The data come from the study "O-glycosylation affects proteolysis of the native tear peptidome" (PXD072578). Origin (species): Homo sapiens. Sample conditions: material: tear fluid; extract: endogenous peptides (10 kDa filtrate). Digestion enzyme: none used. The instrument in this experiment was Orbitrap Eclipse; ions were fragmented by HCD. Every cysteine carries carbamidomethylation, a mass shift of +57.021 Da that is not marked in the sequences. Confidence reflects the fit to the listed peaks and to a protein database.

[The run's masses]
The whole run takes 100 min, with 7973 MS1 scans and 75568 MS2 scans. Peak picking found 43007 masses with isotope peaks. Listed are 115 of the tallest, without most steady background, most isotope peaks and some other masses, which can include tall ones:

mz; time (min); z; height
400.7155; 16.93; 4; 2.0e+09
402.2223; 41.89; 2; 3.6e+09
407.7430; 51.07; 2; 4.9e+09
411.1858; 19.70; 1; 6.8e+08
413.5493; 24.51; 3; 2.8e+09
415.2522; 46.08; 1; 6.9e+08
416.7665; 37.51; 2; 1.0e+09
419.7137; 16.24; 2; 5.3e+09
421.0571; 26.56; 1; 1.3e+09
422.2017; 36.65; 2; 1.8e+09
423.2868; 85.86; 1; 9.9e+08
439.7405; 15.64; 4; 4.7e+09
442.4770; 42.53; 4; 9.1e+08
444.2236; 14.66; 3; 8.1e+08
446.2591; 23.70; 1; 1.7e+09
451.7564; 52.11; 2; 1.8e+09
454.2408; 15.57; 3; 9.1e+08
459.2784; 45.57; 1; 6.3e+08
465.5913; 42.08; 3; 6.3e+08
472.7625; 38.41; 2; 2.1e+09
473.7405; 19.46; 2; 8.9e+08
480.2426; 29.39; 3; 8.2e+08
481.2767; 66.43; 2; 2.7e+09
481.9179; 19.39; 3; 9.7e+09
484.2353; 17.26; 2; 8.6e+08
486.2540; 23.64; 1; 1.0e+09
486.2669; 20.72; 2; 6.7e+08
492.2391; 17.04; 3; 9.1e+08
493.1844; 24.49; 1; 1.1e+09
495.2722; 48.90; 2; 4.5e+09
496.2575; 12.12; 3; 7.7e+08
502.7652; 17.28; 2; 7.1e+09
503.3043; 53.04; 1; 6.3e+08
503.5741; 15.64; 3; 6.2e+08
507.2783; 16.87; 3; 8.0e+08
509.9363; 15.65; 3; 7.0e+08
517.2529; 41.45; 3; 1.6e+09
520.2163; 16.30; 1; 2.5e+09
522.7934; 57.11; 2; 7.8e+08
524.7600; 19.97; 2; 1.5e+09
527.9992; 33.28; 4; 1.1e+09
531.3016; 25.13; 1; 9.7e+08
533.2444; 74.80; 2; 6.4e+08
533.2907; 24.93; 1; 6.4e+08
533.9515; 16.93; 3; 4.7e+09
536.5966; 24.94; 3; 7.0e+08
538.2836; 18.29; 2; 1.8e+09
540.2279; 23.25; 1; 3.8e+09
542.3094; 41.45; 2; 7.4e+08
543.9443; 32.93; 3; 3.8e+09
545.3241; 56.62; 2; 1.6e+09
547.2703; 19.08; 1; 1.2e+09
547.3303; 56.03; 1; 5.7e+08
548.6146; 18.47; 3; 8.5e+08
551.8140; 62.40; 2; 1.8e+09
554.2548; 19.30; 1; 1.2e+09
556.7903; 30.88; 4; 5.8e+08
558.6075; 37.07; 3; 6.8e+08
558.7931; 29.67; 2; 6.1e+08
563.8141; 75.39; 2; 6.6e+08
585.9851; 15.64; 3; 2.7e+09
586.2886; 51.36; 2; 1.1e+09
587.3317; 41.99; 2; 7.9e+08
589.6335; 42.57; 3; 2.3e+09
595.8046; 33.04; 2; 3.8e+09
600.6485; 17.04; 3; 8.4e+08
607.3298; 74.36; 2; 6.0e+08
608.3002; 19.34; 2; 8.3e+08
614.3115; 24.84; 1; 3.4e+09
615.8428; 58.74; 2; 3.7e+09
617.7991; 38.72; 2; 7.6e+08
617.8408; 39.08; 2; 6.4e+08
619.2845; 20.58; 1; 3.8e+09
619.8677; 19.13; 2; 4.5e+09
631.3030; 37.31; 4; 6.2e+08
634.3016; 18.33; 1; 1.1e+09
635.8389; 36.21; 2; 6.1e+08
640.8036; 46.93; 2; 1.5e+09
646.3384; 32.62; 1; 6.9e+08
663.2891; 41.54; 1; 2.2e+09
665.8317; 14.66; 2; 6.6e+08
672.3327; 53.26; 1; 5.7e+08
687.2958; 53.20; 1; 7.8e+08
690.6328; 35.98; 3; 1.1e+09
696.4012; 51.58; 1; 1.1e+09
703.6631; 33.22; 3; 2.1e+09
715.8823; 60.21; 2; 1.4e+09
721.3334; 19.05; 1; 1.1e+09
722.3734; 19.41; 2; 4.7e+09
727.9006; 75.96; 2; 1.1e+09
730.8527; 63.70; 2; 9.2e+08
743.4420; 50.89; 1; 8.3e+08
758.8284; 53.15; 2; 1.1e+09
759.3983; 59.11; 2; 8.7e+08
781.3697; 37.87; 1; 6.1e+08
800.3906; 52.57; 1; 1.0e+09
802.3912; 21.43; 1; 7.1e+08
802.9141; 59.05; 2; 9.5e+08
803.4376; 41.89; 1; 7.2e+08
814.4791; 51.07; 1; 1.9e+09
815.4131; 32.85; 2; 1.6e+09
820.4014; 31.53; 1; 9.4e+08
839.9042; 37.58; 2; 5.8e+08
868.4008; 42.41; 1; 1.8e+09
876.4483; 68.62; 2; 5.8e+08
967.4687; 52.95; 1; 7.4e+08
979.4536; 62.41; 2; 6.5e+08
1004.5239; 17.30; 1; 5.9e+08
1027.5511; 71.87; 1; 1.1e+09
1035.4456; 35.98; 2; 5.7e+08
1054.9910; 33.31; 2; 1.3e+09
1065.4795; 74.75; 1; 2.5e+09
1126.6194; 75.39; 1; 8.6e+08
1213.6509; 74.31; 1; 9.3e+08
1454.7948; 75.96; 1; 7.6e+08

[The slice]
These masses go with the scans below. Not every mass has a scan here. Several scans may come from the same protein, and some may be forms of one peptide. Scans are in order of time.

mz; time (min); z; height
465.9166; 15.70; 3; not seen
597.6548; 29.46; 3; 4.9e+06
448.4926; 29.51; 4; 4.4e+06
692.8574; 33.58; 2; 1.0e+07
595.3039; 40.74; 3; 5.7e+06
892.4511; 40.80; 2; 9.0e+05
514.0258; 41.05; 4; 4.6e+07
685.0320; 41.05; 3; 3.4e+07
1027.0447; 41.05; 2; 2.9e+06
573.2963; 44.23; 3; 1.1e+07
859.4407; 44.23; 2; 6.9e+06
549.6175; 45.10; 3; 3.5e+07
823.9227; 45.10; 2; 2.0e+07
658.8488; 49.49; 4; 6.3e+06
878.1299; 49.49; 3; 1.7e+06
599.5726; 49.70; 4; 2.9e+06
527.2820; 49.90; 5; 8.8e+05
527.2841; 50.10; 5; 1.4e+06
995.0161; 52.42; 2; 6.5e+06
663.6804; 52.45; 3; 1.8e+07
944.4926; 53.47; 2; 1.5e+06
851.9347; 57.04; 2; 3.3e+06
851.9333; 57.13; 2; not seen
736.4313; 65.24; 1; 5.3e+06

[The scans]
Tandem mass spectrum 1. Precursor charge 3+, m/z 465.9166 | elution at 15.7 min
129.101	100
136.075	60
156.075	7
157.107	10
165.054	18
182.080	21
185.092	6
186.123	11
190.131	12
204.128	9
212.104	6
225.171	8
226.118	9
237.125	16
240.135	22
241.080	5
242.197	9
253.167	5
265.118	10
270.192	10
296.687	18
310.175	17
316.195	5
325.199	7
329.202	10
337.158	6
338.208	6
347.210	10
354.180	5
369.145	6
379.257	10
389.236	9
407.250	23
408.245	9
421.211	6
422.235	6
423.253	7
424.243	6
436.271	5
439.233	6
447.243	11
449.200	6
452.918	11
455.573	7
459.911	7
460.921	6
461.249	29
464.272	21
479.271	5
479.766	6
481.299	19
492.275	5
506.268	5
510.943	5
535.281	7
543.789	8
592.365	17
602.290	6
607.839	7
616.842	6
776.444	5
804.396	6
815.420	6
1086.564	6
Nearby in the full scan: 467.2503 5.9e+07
Peak assignments:
182.080  y1
310.175  y2
270.192  b2
407.250  b3
204.128  b3²⁺
464.272  b4
592.365  b5
296.687  b5²⁺
347.210  b6²⁺
479.271  b8²⁺
1086.564  b9
543.789  b9²⁺
607.839  b10²⁺
421.211  y3-H2O
253.167  b2-NH3
389.236  b3-H2O
447.243  b4-NH3
338.208  b6-H2O²⁺
776.444  b7-H2O
242.197  a2
379.257  a3
459.911  parent-H2O³⁺
186.123  int. GK
265.118  int. TY
136.075  immonium Y
Best hit: RLHGKTTYEKY (high, 99%)

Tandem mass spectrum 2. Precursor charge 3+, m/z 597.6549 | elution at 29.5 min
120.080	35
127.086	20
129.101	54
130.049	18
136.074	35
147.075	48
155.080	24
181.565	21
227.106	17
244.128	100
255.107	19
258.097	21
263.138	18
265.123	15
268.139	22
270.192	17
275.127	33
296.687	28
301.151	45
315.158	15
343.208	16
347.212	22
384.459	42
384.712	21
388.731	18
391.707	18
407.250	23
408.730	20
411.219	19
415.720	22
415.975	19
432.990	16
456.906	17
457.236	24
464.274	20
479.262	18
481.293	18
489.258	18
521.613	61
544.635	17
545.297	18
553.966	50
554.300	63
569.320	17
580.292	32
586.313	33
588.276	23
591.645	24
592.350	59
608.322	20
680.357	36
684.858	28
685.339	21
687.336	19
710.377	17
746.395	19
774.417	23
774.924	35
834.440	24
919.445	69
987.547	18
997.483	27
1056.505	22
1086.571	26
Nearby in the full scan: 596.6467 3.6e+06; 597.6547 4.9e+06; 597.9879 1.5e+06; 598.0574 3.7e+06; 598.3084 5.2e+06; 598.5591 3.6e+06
Relative to scan 1, this peptide measures about 395.21 Da heavier. Recurring here: that scan's b2, b3, b4, b5²⁺, b6²⁺, b8²⁺ and b9.
Peak assignments:
147.075  y1
244.128  y2
301.151  y3
834.440  y7
997.483  y8
270.192  b2
407.250  b3
464.274  b4
296.687  b5²⁺
347.212  b6²⁺
479.262  b8²⁺
1086.571  b9
774.417  b13²⁺
130.049  y1-NH3
227.106  y2-NH3
127.086  b2-NH3²⁺
388.731  b7-H2O²⁺
680.357  b11-H2O²⁺
591.645  parent-H2O³⁺
136.074  immonium Y
774.924  b13²⁺ iso1
Best hit: RLHGKTTYEKYLGPQ (high, 99%)

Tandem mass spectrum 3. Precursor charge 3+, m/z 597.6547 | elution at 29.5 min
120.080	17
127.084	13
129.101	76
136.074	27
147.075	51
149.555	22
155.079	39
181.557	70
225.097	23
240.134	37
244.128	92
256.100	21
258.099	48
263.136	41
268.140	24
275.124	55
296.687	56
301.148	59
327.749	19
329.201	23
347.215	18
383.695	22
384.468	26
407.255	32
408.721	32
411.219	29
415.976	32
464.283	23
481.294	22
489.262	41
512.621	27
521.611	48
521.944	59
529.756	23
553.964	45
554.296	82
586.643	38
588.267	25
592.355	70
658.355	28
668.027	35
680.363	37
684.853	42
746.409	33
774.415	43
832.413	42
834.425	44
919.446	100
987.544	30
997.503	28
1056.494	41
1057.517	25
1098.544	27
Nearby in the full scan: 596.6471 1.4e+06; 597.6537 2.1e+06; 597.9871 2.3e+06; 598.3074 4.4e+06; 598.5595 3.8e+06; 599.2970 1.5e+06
The same precursor as scan 2 and at about the same time. Shared peaks include scan 2's b5²⁺, b6²⁺, b13²⁺, y1, y2, y3, y7 and y8.
Peak assignments:
147.075  y1
244.128  y2
301.148  y3
834.425  y7
997.503  y8
1098.544  y9
407.255  b3
296.687  b5²⁺
347.215  b6²⁺
774.415  b13²⁺
408.721  y7-H2O²⁺
680.363  b11-H2O²⁺
136.074  immonium Y
Best hit: RLHGKTTYEKYLGPQ (high, 99%)

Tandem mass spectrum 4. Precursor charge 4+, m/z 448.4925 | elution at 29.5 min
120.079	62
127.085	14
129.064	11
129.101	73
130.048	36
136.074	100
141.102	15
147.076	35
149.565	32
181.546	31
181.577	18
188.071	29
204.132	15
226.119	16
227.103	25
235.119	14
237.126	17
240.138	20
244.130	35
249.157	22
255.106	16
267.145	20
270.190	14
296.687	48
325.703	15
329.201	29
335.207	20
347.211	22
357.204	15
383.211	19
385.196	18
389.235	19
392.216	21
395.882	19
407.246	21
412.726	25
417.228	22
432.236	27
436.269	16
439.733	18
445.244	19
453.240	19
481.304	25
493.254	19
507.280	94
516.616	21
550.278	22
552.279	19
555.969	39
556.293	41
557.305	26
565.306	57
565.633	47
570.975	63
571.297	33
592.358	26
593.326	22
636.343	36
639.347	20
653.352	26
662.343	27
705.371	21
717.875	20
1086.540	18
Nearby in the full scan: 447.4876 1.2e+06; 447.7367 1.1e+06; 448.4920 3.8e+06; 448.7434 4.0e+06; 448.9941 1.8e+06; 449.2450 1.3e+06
Same neutral mass as scan 3, in a different charge state and at about the same time. Shared peaks include scan 3's b3, b5²⁺, b6²⁺, y1 and y2.
Peak assignments:
147.076  y1
244.130  y2
270.190  b2
407.246  b3
204.132  b3²⁺
592.358  b5
296.687  b5²⁺
347.211  b6²⁺
516.616  b13³⁺
129.064  y1-H2O
130.048  y1-NH3
226.119  y2-H2O
227.103  y2-NH3
127.085  b2-NH3²⁺
389.235  b3-H2O
436.269  int. LHGK
136.074  immonium Y
Best hit: RLHGKTTYEKYLGPQ (fairly high, 90%)

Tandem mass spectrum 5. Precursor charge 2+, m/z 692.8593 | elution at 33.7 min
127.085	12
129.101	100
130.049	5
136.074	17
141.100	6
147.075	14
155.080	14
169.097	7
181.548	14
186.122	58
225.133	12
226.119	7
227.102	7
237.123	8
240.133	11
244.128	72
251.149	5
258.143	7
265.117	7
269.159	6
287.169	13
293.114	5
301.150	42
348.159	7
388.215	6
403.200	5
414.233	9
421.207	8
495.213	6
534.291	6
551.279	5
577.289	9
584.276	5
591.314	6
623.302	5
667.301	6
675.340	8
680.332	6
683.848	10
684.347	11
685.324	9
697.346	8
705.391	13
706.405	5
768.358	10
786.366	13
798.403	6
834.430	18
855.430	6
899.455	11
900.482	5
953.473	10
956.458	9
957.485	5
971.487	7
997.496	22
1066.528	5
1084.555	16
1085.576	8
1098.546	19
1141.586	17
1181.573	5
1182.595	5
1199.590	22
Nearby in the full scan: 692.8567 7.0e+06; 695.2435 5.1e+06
Relative to scan 4, this peptide measures about 406.24 Da lighter. The peaks in common include scan 4's y1 and y2. Shifted by that mass: that scan's b5 to 186.122 (b2 here).
Peak assignments:
147.075  y1
244.128  y2
301.150  y3
414.233  y4
577.289  y5
705.391  y6
834.430  y7
997.496  y8
1098.546  y9
1199.590  y10
186.122  b2
287.169  b3
388.215  b4
551.279  b5
680.332  b6
971.487  b8
1084.555  b9
1141.586  b10
130.049  y1-NH3
226.119  y2-H2O
227.102  y2-NH3
1181.573  y10-H2O
169.097  b2-NH3
269.159  b3-H2O
953.473  b8-H2O
683.848  parent-H2O²⁺
684.347  parent-NH3²⁺
127.085  int. GP-CO
155.080  int. GP
237.123  int. TY-CO
240.133  int. EK-H2O
258.143  int. EK
265.117  int. TY
293.114  int. YE
421.207  int. YEK
534.291  int. EKYL
136.074  immonium Y
Best hit: GKTTYEKYLGPQ (high, 99%)

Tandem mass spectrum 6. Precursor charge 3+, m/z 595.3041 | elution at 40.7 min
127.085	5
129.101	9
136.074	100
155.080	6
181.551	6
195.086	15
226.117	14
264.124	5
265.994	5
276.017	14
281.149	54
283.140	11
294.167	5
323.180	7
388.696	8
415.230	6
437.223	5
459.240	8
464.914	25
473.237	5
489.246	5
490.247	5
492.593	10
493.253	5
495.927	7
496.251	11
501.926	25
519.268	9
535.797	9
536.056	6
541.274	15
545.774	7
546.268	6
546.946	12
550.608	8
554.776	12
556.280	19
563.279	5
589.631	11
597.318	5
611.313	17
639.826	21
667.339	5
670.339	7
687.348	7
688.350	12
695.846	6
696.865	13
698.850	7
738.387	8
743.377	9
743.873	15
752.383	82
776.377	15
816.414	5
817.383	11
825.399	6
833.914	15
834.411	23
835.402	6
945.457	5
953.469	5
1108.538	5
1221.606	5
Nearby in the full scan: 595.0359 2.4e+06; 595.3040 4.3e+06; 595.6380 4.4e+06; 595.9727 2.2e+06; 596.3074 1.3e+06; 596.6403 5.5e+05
Peak assignments:
281.149  y2
563.279  y5
195.086  b2
323.180  b3
688.350  b6
817.383  b7
473.237  b8²⁺
1108.538  b9
554.776  b9²⁺
1221.606  b10
611.313  b10²⁺
639.826  b11²⁺
752.383  b13²⁺
833.914  b14²⁺
670.339  b6-H2O
545.774  b9-H2O²⁺
546.268  b9-NH3²⁺
743.377  b13-H2O²⁺
743.873  b13-NH3²⁺
825.399  b14-NH3²⁺
589.631  parent-NH3³⁺
127.085  int. GP-CO
155.080  int. GP
226.117  int. PQ
283.140  int. GPQ
136.074  immonium Y
834.411  b14²⁺ iso1
Best hit: HGKTTYEKYLGPQYV (high, 99%)

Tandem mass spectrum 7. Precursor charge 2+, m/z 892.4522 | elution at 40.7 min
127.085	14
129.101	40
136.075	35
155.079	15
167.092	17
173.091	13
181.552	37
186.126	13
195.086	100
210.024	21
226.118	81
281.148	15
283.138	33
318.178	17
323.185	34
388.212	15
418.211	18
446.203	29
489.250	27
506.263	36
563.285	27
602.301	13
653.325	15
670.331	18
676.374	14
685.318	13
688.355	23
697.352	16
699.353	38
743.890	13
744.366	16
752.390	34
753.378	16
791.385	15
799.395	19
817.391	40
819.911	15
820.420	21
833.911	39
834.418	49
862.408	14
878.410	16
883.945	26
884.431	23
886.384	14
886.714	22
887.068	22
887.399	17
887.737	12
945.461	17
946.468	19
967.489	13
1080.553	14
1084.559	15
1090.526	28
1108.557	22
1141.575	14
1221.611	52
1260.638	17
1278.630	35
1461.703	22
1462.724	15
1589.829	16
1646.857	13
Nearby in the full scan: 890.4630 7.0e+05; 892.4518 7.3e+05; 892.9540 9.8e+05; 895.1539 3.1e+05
The same neutral mass as scan 6, at another charge and at about the same time. Shared peaks include scan 6's b6, b7, b9, b10, b13²⁺, b14²⁺, y2 and y5.
Peak assignments:
281.148  y2
506.263  y4
563.285  y5
676.374  y6
1461.703  y12
1589.829  y13
1646.857  y14
195.086  b2
323.185  b3
688.355  b6
817.391  b7
945.461  b8
1108.557  b9
1221.611  b10
1278.630  b11
752.390  b13²⁺
833.911  b14²⁺
670.331  b6-H2O
1090.526  b9-H2O
602.301  b10-H2O²⁺
1260.638  b11-H2O
167.092  a2
1080.553  a9
883.945  parent-NH3²⁺
186.126  int. GK
226.118  int. PQ
446.203  int. GPQY
136.075  immonium Y
834.418  b14²⁺ iso1
946.468  b8 iso1
Best hit: HGKTTYEKYLGPQYV (high, 99%)

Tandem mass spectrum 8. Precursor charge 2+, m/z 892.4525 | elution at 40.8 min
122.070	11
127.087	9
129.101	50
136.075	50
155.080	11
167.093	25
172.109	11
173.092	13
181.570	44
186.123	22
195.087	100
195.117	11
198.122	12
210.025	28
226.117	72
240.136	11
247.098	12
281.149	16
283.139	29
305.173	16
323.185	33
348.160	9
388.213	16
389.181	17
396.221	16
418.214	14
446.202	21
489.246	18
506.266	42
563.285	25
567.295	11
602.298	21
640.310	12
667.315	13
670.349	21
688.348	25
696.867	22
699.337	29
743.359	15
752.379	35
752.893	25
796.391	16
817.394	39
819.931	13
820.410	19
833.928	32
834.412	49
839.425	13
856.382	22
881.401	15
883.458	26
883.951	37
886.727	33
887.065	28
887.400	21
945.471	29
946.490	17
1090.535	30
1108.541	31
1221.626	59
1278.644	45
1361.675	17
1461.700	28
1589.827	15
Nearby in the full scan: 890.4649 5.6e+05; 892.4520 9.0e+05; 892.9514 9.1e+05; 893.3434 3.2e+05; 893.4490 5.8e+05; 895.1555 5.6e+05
The same neutral mass as scan 6, in a different charge state and at about the same time. Recurring here: that scan's b6, b7, b9, b10, b13²⁺, b14²⁺, y2 and y5.
Peak assignments:
281.149  y2
506.266  y4
563.285  y5
839.425  y7
1461.700  y12
1589.827  y13
195.087  b2
323.185  b3
688.348  b6
817.394  b7
945.471  b8
1108.541  b9
1221.626  b10
1278.644  b11
752.379  b13²⁺
833.928  b14²⁺
305.173  b3-H2O
1090.535  b9-H2O
167.093  a2
883.458  parent-H2O²⁺
883.951  parent-NH3²⁺
127.087  int. GP-CO
155.080  int. GP
186.123  int. GK
198.122  int. PQ-CO
226.117  int. PQ
283.139  int. GPQ
389.181  int. PQY
396.221  int. LGPQ
446.202  int. GPQY
136.075  immonium Y
Best hit: HGKTTYEKYLGPQYV (high, 99%)

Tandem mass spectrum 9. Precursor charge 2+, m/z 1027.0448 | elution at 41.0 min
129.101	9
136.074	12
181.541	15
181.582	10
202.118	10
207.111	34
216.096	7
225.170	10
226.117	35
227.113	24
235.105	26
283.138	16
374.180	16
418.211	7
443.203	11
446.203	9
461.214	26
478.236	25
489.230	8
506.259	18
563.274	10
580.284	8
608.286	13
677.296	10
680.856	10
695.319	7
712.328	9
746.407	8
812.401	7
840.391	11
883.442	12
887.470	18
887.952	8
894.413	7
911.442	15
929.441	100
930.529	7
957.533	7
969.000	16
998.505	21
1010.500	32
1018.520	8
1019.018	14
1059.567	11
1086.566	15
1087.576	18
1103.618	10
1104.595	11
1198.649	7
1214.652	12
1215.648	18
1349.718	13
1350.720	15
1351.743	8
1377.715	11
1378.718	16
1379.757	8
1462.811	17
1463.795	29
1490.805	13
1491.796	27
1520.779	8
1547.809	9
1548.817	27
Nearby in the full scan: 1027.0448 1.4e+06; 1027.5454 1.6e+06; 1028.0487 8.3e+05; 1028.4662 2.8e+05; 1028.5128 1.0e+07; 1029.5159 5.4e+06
Compared with scan 2, this peptide measures about 262.13 Da heavier. The peaks in common include scan 2's b9. Moved by the same mass: that scan's y2 to 506.259 (y4 here), y3 to 563.274 (y5 here).
Peak assignments:
506.259  y4
563.274  y5
680.856  y11²⁺
957.533  b8
1086.566  b9
1214.652  b10
1377.715  b11
1490.805  b12
1547.809  b13
489.230  y4-NH3
883.442  y15-H2O²⁺
1462.811  a12
1018.520  parent-NH3²⁺
136.074  immonium Y
1019.018  parent-NH3²⁺ iso1
1087.576  b9 iso1
1215.648  b10 iso1
1378.718  b11 iso1
Best hit: RLHGKTTYEKYLGPQYV (fairly high, 90%)

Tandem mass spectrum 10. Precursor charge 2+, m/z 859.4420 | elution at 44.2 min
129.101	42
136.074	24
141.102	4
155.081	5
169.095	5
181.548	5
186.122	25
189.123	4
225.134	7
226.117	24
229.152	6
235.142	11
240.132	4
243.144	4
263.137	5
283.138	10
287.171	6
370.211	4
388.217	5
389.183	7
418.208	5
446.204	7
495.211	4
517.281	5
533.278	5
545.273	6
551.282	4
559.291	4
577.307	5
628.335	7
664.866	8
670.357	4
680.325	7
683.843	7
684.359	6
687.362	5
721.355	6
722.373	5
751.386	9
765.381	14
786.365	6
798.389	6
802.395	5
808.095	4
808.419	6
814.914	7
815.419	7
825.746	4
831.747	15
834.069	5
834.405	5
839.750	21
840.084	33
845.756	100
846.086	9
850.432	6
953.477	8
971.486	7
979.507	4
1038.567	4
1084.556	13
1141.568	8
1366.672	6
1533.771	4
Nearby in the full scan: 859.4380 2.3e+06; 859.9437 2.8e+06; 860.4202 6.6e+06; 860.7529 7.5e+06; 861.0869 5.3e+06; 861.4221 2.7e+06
Against scan 5, the neutral mass is about 333.17 Da heavier. Recurring here: that scan's b2, b3, b4, b5, b6, b8, b9 and b10. Moved by the same mass: scan 5's y2 to 577.307 (y5 here), y6 to 1038.567 (y9 here).
Peak assignments:
189.123  y2
577.307  y5
1038.567  y9
186.122  b2
287.171  b3
388.217  b4
551.282  b5
680.325  b6
808.419  b7
971.486  b8
1084.556  b9
1141.568  b10
683.843  b12²⁺
765.381  b13²⁺
814.914  b14²⁺
169.095  b2-NH3
370.211  b4-H2O
533.278  b5-H2O
953.477  b8-H2O
850.432  parent-H2O²⁺
283.138  int. GPQ
389.183  int. PQY
446.204  int. GPQY
495.211  int. TTYE
136.074  immonium Y
815.419  b14²⁺ iso1
Best hit: GKTTYEKYLGPQYVA (high, 99%)

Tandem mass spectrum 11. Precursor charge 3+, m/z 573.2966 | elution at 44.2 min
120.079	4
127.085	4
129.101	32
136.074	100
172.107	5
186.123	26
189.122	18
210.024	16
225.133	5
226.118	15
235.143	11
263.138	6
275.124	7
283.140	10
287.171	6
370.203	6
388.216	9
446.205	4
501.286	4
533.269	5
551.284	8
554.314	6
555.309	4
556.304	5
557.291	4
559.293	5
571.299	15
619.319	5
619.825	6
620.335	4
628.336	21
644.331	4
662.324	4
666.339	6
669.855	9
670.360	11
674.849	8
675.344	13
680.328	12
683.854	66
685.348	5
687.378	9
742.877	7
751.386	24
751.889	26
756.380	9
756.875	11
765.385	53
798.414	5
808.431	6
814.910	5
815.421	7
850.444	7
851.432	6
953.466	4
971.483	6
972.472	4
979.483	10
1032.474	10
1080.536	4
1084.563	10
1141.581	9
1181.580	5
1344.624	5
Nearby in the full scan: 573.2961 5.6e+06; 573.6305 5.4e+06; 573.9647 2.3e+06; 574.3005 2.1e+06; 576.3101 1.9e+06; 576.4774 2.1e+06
Same neutral mass as scan 10, in a different charge state and at about the same time. Shared peaks include scan 10's b7, b8, b9, b10, b12²⁺, b13²⁺, b14²⁺ and y2.
Peak assignments:
189.122  y2
186.123  b2
287.171  b3
388.216  b4
551.284  b5
680.328  b6
808.431  b7
971.483  b8
1084.563  b9
1141.581  b10
571.299  b10²⁺
619.825  b11²⁺
683.854  b12²⁺
765.385  b13²⁺
814.910  b14²⁺
370.203  b4-H2O
533.269  b5-H2O
662.324  b6-H2O
953.466  b8-H2O
674.849  b12-H2O²⁺
675.344  b12-NH3²⁺
756.380  b13-H2O²⁺
756.875  b13-NH3²⁺
226.118  int. PQ
235.143  int. YV-CO
263.138  int. YV
283.140  int. GPQ
446.205  int. GPQY
136.074  immonium Y
Best hit: GKTTYEKYLGPQYVA (high, 99%)

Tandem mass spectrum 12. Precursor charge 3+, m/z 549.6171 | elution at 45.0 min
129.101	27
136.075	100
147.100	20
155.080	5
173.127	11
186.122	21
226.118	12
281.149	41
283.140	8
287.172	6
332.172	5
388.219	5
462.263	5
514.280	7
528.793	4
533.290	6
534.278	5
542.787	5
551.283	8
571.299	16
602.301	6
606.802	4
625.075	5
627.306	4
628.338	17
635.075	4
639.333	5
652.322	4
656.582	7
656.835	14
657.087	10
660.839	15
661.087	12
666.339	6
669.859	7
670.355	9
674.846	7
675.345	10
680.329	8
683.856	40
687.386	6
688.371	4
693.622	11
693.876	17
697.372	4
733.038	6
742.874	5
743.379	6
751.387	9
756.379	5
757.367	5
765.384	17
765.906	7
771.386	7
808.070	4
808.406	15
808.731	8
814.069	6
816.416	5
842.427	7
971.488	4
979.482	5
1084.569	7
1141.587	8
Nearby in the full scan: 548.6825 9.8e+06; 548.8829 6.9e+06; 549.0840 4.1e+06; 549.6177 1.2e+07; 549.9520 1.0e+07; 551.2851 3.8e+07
Relative to scan 11, this peptide measures about 71.04 Da lighter. The peaks in common include that scan's b5, b6, b8, b9, b10, b10²⁺, b12²⁺ and b13²⁺.
Peak assignments:
281.149  y2
186.122  b2
287.172  b3
388.219  b4
551.283  b5
680.329  b6
971.488  b8
1084.569  b9
542.787  b9²⁺
1141.587  b10
571.299  b10²⁺
683.856  b12²⁺
765.384  b13²⁺
534.278  b9-NH3²⁺
674.846  b12-H2O²⁺
675.345  b12-NH3²⁺
756.379  b13-H2O²⁺
155.080  int. GP
226.118  int. PQ
283.140  int. GPQ
136.075  immonium Y
Best hit: GKTTYEKYLGPQYV (high, 99%)

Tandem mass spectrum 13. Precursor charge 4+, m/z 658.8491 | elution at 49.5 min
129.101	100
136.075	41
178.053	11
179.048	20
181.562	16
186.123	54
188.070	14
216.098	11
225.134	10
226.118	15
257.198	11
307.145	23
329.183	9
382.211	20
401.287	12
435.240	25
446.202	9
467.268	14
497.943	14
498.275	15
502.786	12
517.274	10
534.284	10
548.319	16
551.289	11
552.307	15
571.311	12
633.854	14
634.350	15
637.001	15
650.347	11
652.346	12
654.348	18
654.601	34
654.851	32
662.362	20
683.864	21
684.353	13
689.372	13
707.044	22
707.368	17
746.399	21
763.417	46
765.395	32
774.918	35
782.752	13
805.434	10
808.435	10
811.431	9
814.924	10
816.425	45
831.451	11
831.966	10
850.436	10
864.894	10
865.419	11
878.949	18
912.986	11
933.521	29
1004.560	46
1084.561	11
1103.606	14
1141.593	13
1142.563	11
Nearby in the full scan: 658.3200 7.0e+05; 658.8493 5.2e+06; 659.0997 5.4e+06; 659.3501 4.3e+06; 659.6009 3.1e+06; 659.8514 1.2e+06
Compared with scan 10, the neutral mass is about 914.50 Da heavier. The peaks in common include scan 10's b2, b5, b7, b9, b10, b13²⁺ and b14²⁺. Moved by the same mass: that scan's y2 to 1103.606 (y10 here).
Peak assignments:
179.048  y1
307.145  y2
435.240  y3
548.319  y4
662.362  y5
763.417  y6
382.211  y6²⁺
933.521  y8
467.268  y8²⁺
1004.560  y9
502.786  y9²⁺
1103.606  y10
552.307  y10²⁺
633.854  y11²⁺
746.399  y13²⁺
497.943  y13³⁺
774.918  y14²⁺
831.451  y15²⁺
912.986  y16²⁺
782.752  y20³⁺
816.425  y21³⁺
186.123  b2
551.289  b5
808.435  b7
1084.561  b9
1141.593  b10
683.864  b12²⁺
765.395  b13²⁺
814.924  b14²⁺
850.436  b15²⁺
878.949  b16²⁺
689.372  y12-NH3²⁺
534.284  b9-NH3²⁺
654.348  parent-H2O⁴⁺
654.601  parent-NH3⁴⁺
216.098  int. TN
226.118  int. PQ
257.198  int. KK
329.183  int. ITN
446.202  int. GPQY
136.075  immonium Y
498.275  y13³⁺ iso1
654.851  parent-NH3⁴⁺ iso1
Best hit: GKTTYEKYLGPQYVAGITNLKKC (high, 99%)

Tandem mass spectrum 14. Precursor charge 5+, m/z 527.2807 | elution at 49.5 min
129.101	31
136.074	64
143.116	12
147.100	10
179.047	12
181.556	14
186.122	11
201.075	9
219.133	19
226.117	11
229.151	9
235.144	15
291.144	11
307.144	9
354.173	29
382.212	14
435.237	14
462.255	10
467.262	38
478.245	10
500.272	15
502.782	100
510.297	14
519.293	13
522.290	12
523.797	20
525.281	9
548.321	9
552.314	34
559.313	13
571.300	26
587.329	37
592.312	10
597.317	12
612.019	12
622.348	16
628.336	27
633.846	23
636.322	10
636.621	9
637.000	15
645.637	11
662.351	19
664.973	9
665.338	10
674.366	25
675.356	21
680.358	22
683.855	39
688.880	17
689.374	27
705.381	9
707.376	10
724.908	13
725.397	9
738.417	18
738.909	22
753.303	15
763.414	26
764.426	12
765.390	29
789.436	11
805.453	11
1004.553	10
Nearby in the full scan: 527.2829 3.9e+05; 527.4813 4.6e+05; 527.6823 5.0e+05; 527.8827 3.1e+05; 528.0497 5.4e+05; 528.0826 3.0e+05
Same neutral mass as scan 13, in a different charge state and at about the same time. Recurring here: that scan's y4, y6, y6²⁺, y8²⁺, y9, y9²⁺, y10²⁺ and y11²⁺.
Peak assignments:
179.047  y1
307.144  y2
435.237  y3
548.321  y4
763.414  y6
382.212  y6²⁺
467.262  y8²⁺
1004.553  y9
502.782  y9²⁺
552.314  y10²⁺
633.846  y11²⁺
186.122  b2
571.300  b10²⁺
683.855  b12²⁺
765.390  b13²⁺
688.880  y12-H2O²⁺
226.117  int. PQ
136.074  immonium Y
Best hit: GKTTYEKYLGPQYVAGITNLKKC (high, 99%)

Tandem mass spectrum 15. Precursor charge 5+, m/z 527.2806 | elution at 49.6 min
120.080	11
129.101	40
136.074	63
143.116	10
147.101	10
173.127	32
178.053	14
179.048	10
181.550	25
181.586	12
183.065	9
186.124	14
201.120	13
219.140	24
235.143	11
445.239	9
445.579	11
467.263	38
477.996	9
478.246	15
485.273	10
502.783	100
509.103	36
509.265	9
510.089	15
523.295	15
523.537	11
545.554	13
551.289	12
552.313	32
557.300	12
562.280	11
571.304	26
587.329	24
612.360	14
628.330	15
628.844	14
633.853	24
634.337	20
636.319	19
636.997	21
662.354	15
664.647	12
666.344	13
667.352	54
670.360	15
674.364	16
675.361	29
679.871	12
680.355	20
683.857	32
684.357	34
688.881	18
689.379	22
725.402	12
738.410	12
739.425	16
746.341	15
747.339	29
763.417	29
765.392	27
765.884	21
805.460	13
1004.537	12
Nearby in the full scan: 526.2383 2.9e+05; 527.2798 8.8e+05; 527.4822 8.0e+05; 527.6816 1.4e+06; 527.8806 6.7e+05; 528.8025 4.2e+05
Same precursor as scan 14 and at about the same time. The peaks in common include that scan's b13²⁺, y1, y6, y8²⁺, y9, y9²⁺, y10²⁺ and y11²⁺.
Peak assignments:
179.048  y1
662.354  y5
763.417  y6
467.263  y8²⁺
1004.537  y9
502.783  y9²⁺
552.313  y10²⁺
633.853  y11²⁺
186.124  b2
551.289  b5
571.304  b10²⁺
683.857  b12²⁺
765.392  b13²⁺
688.881  y12-H2O²⁺
136.074  immonium Y
684.357  b12²⁺ iso1
689.379  y12-H2O²⁺ iso1
Best hit: GKTTYEKYLGPQYVAGITNLKKC (fairly high, 90%)

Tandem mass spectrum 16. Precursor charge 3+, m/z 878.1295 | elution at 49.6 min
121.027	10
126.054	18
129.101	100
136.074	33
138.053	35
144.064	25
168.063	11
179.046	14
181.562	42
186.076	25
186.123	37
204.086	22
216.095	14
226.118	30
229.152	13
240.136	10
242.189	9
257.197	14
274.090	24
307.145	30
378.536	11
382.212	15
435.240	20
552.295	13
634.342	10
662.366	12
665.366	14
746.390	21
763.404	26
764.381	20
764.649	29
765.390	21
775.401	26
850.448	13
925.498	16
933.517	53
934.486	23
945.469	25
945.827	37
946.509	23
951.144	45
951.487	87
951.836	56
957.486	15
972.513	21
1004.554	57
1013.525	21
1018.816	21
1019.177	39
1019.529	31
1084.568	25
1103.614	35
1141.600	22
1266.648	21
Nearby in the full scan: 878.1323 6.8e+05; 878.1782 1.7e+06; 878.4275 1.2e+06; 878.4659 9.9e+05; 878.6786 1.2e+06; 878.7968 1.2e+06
The same neutral mass as scan 15, in a different charge state and at about the same time. The peaks in common include that scan's b2, b13²⁺, y1, y5, y6 and y9.
Peak assignments:
179.046  y1
307.145  y2
435.240  y3
662.366  y5
763.404  y6
382.212  y6²⁺
933.517  y8
1004.554  y9
1103.614  y10
746.390  y13²⁺
186.123  b2
1084.568  b9
1141.600  b10
765.390  b13²⁺
850.448  b15²⁺
136.074  immonium Y
Best hit: GKTTYEKYLGPQYVAGITNLKKC (high, 99%)

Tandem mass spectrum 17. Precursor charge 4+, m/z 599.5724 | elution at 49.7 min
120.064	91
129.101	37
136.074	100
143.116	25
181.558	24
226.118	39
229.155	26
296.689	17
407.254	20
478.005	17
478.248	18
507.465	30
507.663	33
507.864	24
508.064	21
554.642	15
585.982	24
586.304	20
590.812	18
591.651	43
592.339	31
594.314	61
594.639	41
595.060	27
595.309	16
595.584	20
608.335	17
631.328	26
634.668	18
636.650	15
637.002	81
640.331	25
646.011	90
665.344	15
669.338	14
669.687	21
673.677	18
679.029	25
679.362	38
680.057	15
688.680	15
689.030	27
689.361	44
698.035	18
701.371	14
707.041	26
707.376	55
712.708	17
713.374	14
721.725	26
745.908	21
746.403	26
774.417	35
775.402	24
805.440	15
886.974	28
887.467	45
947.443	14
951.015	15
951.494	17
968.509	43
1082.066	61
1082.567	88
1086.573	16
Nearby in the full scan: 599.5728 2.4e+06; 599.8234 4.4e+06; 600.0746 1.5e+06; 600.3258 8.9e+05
Against scan 2, the neutral mass is about 604.32 Da heavier. Shared peaks include that scan's b3, b5²⁺, b9 and b13²⁺.
Peak assignments:
120.064  y1
407.254  b3
296.689  b5²⁺
1086.573  b9
689.361  b11²⁺
745.908  b12²⁺
774.417  b13²⁺
886.974  b15²⁺
591.651  b15³⁺
968.509  b16²⁺
646.011  b16³⁺
679.029  b17³⁺
1082.066  b19²⁺
721.725  b19³⁺
887.467  y9-H2O
595.060  parent-H2O⁴⁺
595.309  parent-NH3⁴⁺
136.074  immonium Y
679.362  b17³⁺ iso1
746.403  b12²⁺ iso1
1082.567  b19²⁺ iso1
Best hit: RLHGKTTYEKYLGPQYVAGIT (high, 99%)

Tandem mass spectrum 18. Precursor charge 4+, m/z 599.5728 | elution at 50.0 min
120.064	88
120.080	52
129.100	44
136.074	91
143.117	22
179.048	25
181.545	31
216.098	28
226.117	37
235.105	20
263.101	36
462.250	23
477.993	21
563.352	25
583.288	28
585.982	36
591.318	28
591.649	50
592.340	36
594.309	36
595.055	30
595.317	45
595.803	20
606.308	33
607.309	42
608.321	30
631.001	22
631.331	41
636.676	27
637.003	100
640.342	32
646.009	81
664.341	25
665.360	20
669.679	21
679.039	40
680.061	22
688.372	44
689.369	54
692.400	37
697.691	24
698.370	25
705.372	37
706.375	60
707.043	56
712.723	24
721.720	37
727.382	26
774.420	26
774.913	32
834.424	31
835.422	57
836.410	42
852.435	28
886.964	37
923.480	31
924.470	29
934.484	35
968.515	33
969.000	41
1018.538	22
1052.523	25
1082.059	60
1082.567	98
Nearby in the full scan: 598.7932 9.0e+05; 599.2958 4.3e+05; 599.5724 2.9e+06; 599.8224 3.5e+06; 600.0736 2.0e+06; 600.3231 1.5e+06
Same precursor as scan 17 and at about the same time. Recurring here: that scan's b15²⁺, b15³⁺, b16²⁺, b16³⁺, b17³⁺, b19²⁺, b19³⁺ and y1.
Peak assignments:
120.064  y1
1018.538  y10
689.369  b11²⁺
774.420  b13²⁺
886.964  b15²⁺
591.649  b15³⁺
968.515  b16²⁺
646.009  b16³⁺
679.039  b17³⁺
1082.059  b19²⁺
721.720  b19³⁺
595.317  parent-NH3⁴⁺
136.074  immonium Y
1082.567  b19²⁺ iso1
Best hit: RLHGKTTYEKYLGPQYVAGIT (fairly high, 90%)

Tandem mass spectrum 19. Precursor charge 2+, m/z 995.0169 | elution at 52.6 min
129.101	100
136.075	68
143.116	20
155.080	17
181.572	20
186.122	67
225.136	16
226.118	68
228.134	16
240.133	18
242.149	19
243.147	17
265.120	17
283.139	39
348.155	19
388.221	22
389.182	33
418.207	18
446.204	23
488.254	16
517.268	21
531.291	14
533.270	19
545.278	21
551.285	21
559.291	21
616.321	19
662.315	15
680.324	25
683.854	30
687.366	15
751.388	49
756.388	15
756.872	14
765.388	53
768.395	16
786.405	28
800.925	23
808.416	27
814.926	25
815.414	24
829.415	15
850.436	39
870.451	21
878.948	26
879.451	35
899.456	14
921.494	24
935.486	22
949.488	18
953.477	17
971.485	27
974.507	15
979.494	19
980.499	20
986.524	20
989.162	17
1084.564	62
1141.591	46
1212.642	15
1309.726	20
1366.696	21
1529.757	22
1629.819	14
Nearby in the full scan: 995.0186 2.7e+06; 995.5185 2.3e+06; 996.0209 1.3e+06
Relative to scan 10, this peptide measures about 271.15 Da heavier. Recurring here: scan 10's b6, b7, b8, b9, b10, b12²⁺, b13²⁺ and b14²⁺. Moved by the same mass: that scan's y9 to 1309.726 (y12 here).
Peak assignments:
751.388  y7
1309.726  y12
186.122  b2
388.221  b4
551.285  b5
680.324  b6
808.416  b7
971.485  b8
1084.564  b9
1141.591  b10
1366.696  b12
683.854  b12²⁺
1529.757  b13
765.388  b13²⁺
814.926  b14²⁺
850.436  b15²⁺
878.948  b16²⁺
935.486  b17²⁺
533.270  b5-H2O
662.315  b6-H2O
953.477  b8-H2O
756.388  b13-H2O²⁺
756.872  b13-NH3²⁺
870.451  b16-NH3²⁺
986.524  parent-NH3²⁺
155.080  int. GP
226.118  int. PQ
228.134  int. VAG
242.149  int. AGI
265.120  int. TY
283.139  int. GPQ
389.182  int. PQY
446.204  int. GPQY
559.291  int. PQYVA
136.075  immonium Y
879.451  b16²⁺ iso1
Best hit: GKTTYEKYLGPQYVAGIT (high, 99%)

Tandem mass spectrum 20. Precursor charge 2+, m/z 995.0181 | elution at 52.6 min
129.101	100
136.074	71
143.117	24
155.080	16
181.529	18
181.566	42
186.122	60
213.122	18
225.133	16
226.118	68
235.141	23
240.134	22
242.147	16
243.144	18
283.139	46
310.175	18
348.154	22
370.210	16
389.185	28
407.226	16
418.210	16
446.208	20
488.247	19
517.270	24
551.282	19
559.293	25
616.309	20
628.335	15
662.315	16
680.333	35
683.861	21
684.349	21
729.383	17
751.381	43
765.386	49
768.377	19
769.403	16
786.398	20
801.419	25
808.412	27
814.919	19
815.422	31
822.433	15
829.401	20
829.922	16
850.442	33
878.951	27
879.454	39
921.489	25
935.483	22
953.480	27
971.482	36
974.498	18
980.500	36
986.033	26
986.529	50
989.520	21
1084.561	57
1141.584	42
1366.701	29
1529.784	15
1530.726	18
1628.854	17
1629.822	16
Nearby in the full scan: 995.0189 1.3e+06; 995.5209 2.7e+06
The same precursor as scan 19 and at about the same time. Recurring here: that scan's b12, b12²⁺, b13, b13²⁺, b14²⁺, b15²⁺, b16²⁺ and b17²⁺.
Peak assignments:
801.419  y14²⁺
186.122  b2
551.282  b5
680.333  b6
808.412  b7
971.482  b8
1084.561  b9
1141.584  b10
1366.701  b12
683.861  b12²⁺
1529.784  b13
765.386  b13²⁺
1628.854  b14
814.919  b14²⁺
850.442  b15²⁺
878.951  b16²⁺
935.483  b17²⁺
370.210  b4-H2O
662.315  b6-H2O
953.480  b8-H2O
986.033  parent-H2O²⁺
283.139  int. GPQ
389.185  int. PQY
488.247  int. PQYV
616.309  int. PQYVAG
136.074  immonium Y
815.422  b14²⁺ iso1
879.454  b16²⁺ iso1
986.529  parent-H2O²⁺ iso1
Best hit: GKTTYEKYLGPQYVAGIT (high, 99%)

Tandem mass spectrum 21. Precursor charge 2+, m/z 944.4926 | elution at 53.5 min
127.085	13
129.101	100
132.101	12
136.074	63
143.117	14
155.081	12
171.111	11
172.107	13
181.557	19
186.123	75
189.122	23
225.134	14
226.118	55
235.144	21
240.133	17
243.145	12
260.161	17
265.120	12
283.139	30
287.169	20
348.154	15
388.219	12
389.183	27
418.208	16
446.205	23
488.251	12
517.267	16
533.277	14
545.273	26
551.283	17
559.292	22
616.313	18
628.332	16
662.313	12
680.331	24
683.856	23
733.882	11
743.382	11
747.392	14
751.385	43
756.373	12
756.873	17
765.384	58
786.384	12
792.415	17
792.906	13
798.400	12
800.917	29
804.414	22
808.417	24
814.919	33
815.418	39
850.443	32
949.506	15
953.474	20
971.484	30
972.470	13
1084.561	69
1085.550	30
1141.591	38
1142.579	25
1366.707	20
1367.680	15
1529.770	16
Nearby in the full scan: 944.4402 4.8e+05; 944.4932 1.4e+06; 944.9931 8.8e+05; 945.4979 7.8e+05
Relative to scan 19, the neutral mass is about 101.05 Da lighter. Recurring here: scan 19's b9, b10, b12, b12²⁺, b13, b13²⁺, b14²⁺ and b15²⁺.
Peak assignments:
132.101  y1
189.122  y2
260.161  y3
747.392  y7
804.414  y8
186.123  b2
287.169  b3
388.219  b4
551.283  b5
680.331  b6
808.417  b7
971.484  b8
1084.561  b9
1141.591  b10
1366.707  b12
683.856  b12²⁺
1529.770  b13
765.384  b13²⁺
814.919  b14²⁺
850.443  b15²⁺
171.111  y2-H2O
792.415  y14-H2O²⁺
792.906  y14-NH3²⁺
533.277  b5-H2O
662.313  b6-H2O
953.474  b8-H2O
756.373  b13-H2O²⁺
756.873  b13-NH3²⁺
127.085  int. GP-CO
155.081  int. GP
226.118  int. PQ
265.120  int. TY
283.139  int. GPQ
389.183  int. PQY
446.205  int. GPQY
488.251  int. PQYV
616.313  int. PQYVAG
136.074  immonium Y
815.418  b14²⁺ iso1
Best hit: GKTTYEKYLGPQYVAGI (high, 99%)

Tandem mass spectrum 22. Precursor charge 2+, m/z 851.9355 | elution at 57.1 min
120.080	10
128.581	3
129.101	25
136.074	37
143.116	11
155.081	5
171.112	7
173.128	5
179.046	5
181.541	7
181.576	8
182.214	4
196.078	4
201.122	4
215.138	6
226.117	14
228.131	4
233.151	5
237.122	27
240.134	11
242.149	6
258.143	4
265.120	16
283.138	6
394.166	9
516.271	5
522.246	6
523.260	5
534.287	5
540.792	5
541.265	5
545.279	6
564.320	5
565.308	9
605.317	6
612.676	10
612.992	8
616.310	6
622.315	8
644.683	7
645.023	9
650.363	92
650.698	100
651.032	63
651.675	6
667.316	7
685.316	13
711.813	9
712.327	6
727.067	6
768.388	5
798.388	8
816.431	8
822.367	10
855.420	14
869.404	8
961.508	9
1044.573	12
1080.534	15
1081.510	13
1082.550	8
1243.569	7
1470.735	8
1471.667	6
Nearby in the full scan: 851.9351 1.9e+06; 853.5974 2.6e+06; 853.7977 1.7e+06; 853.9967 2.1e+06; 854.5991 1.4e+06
Against scan 19, this peptide measures about 286.16 Da lighter. Moved by the same mass: scan 19's b5 to 265.120 (b2 here), b6 to 394.166 (b3 here), b7 to 522.246 (b4 here), b8 to 685.316 (b5 here), b9 to 798.388 (b6 here).
Peak assignments:
233.151  y2
265.120  b2
394.166  b3
522.246  b4
685.316  b5
798.388  b6
855.420  b7
1080.534  b9
622.315  b10²⁺
1470.735  b13
215.138  y2-H2O
605.317  y6-H2O
667.316  b5-H2O
237.122  a2
242.149  int. AGI
616.310  int. PQYVAG
136.074  immonium Y
Best hit: TYEKYLGPQYVAGIT (high, 99%)

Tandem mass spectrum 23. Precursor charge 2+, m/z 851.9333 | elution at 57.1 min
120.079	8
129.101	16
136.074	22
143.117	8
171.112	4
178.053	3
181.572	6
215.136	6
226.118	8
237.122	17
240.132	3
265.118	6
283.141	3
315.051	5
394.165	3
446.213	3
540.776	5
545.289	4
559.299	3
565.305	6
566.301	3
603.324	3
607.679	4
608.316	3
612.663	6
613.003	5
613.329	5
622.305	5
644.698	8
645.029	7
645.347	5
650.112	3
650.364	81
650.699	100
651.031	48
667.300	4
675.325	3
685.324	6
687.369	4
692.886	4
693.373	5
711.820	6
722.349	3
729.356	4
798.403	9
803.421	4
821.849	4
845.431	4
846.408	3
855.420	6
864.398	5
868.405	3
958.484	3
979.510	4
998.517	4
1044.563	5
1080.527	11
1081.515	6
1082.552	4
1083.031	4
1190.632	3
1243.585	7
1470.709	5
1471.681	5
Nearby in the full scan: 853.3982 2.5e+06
Same precursor as scan 22 and at about the same time. The peaks in common include scan 22's b2, b3, b5, b6, b7, b9, b10²⁺ and b13.
Peak assignments:
265.118  b2
394.165  b3
685.324  b5
798.403  b6
855.420  b7
1080.527  b9
540.776  b9²⁺
1243.585  b10
622.305  b10²⁺
1470.709  b13
215.136  y2-H2O
667.300  b5-H2O
237.122  a2
136.074  immonium Y
Best hit: TYEKYLGPQYVAGIT (high, 99%)

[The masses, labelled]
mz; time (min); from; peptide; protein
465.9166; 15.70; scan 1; RLHGKTTYEKY; LTF
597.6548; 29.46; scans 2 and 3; RLHGKTTYEKYLGPQ; LTF
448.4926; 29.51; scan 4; RLHGKTTYEKYLGPQ; LTF
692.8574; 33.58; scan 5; GKTTYEKYLGPQ; LTF
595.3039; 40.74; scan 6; HGKTTYEKYLGPQYV; LTF
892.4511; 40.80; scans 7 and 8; HGKTTYEKYLGPQYV; LTF
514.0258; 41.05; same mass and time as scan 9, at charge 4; RLHGKTTYEKYLGPQYV; LTF
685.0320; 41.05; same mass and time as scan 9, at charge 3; RLHGKTTYEKYLGPQYV; LTF
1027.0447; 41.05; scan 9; RLHGKTTYEKYLGPQYV; LTF
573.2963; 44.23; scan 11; GKTTYEKYLGPQYVA; LTF
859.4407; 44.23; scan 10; GKTTYEKYLGPQYVA; LTF
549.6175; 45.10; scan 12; GKTTYEKYLGPQYV; LTF
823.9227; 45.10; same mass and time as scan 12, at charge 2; GKTTYEKYLGPQYV; LTF
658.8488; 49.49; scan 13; GKTTYEKYLGPQYVAGITNLKKC; LTF
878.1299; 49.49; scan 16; GKTTYEKYLGPQYVAGITNLKKC; LTF
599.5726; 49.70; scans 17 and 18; RLHGKTTYEKYLGPQYVAGIT; LTF
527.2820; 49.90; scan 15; GKTTYEKYLGPQYVAGITNLKKC; LTF
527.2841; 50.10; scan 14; GKTTYEKYLGPQYVAGITNLKKC; LTF
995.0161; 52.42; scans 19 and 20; GKTTYEKYLGPQYVAGIT; LTF
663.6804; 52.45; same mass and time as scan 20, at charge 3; GKTTYEKYLGPQYVAGIT; LTF
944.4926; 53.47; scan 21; GKTTYEKYLGPQYVAGI; LTF
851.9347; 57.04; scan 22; TYEKYLGPQYVAGIT; LTF
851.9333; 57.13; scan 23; TYEKYLGPQYVAGIT; LTF
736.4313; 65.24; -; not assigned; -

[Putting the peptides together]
- Scans 1, 2, 3, 4, 5, 6, 7, 8, 9, 10, 11, 12, 13, 14, 15, 16, 17, 18, 19, 20, 21, 22 and 23: 12 peptides of Lactotransferrin (LTF, P02788). These scans cover residues 671-696 of its 710 residues.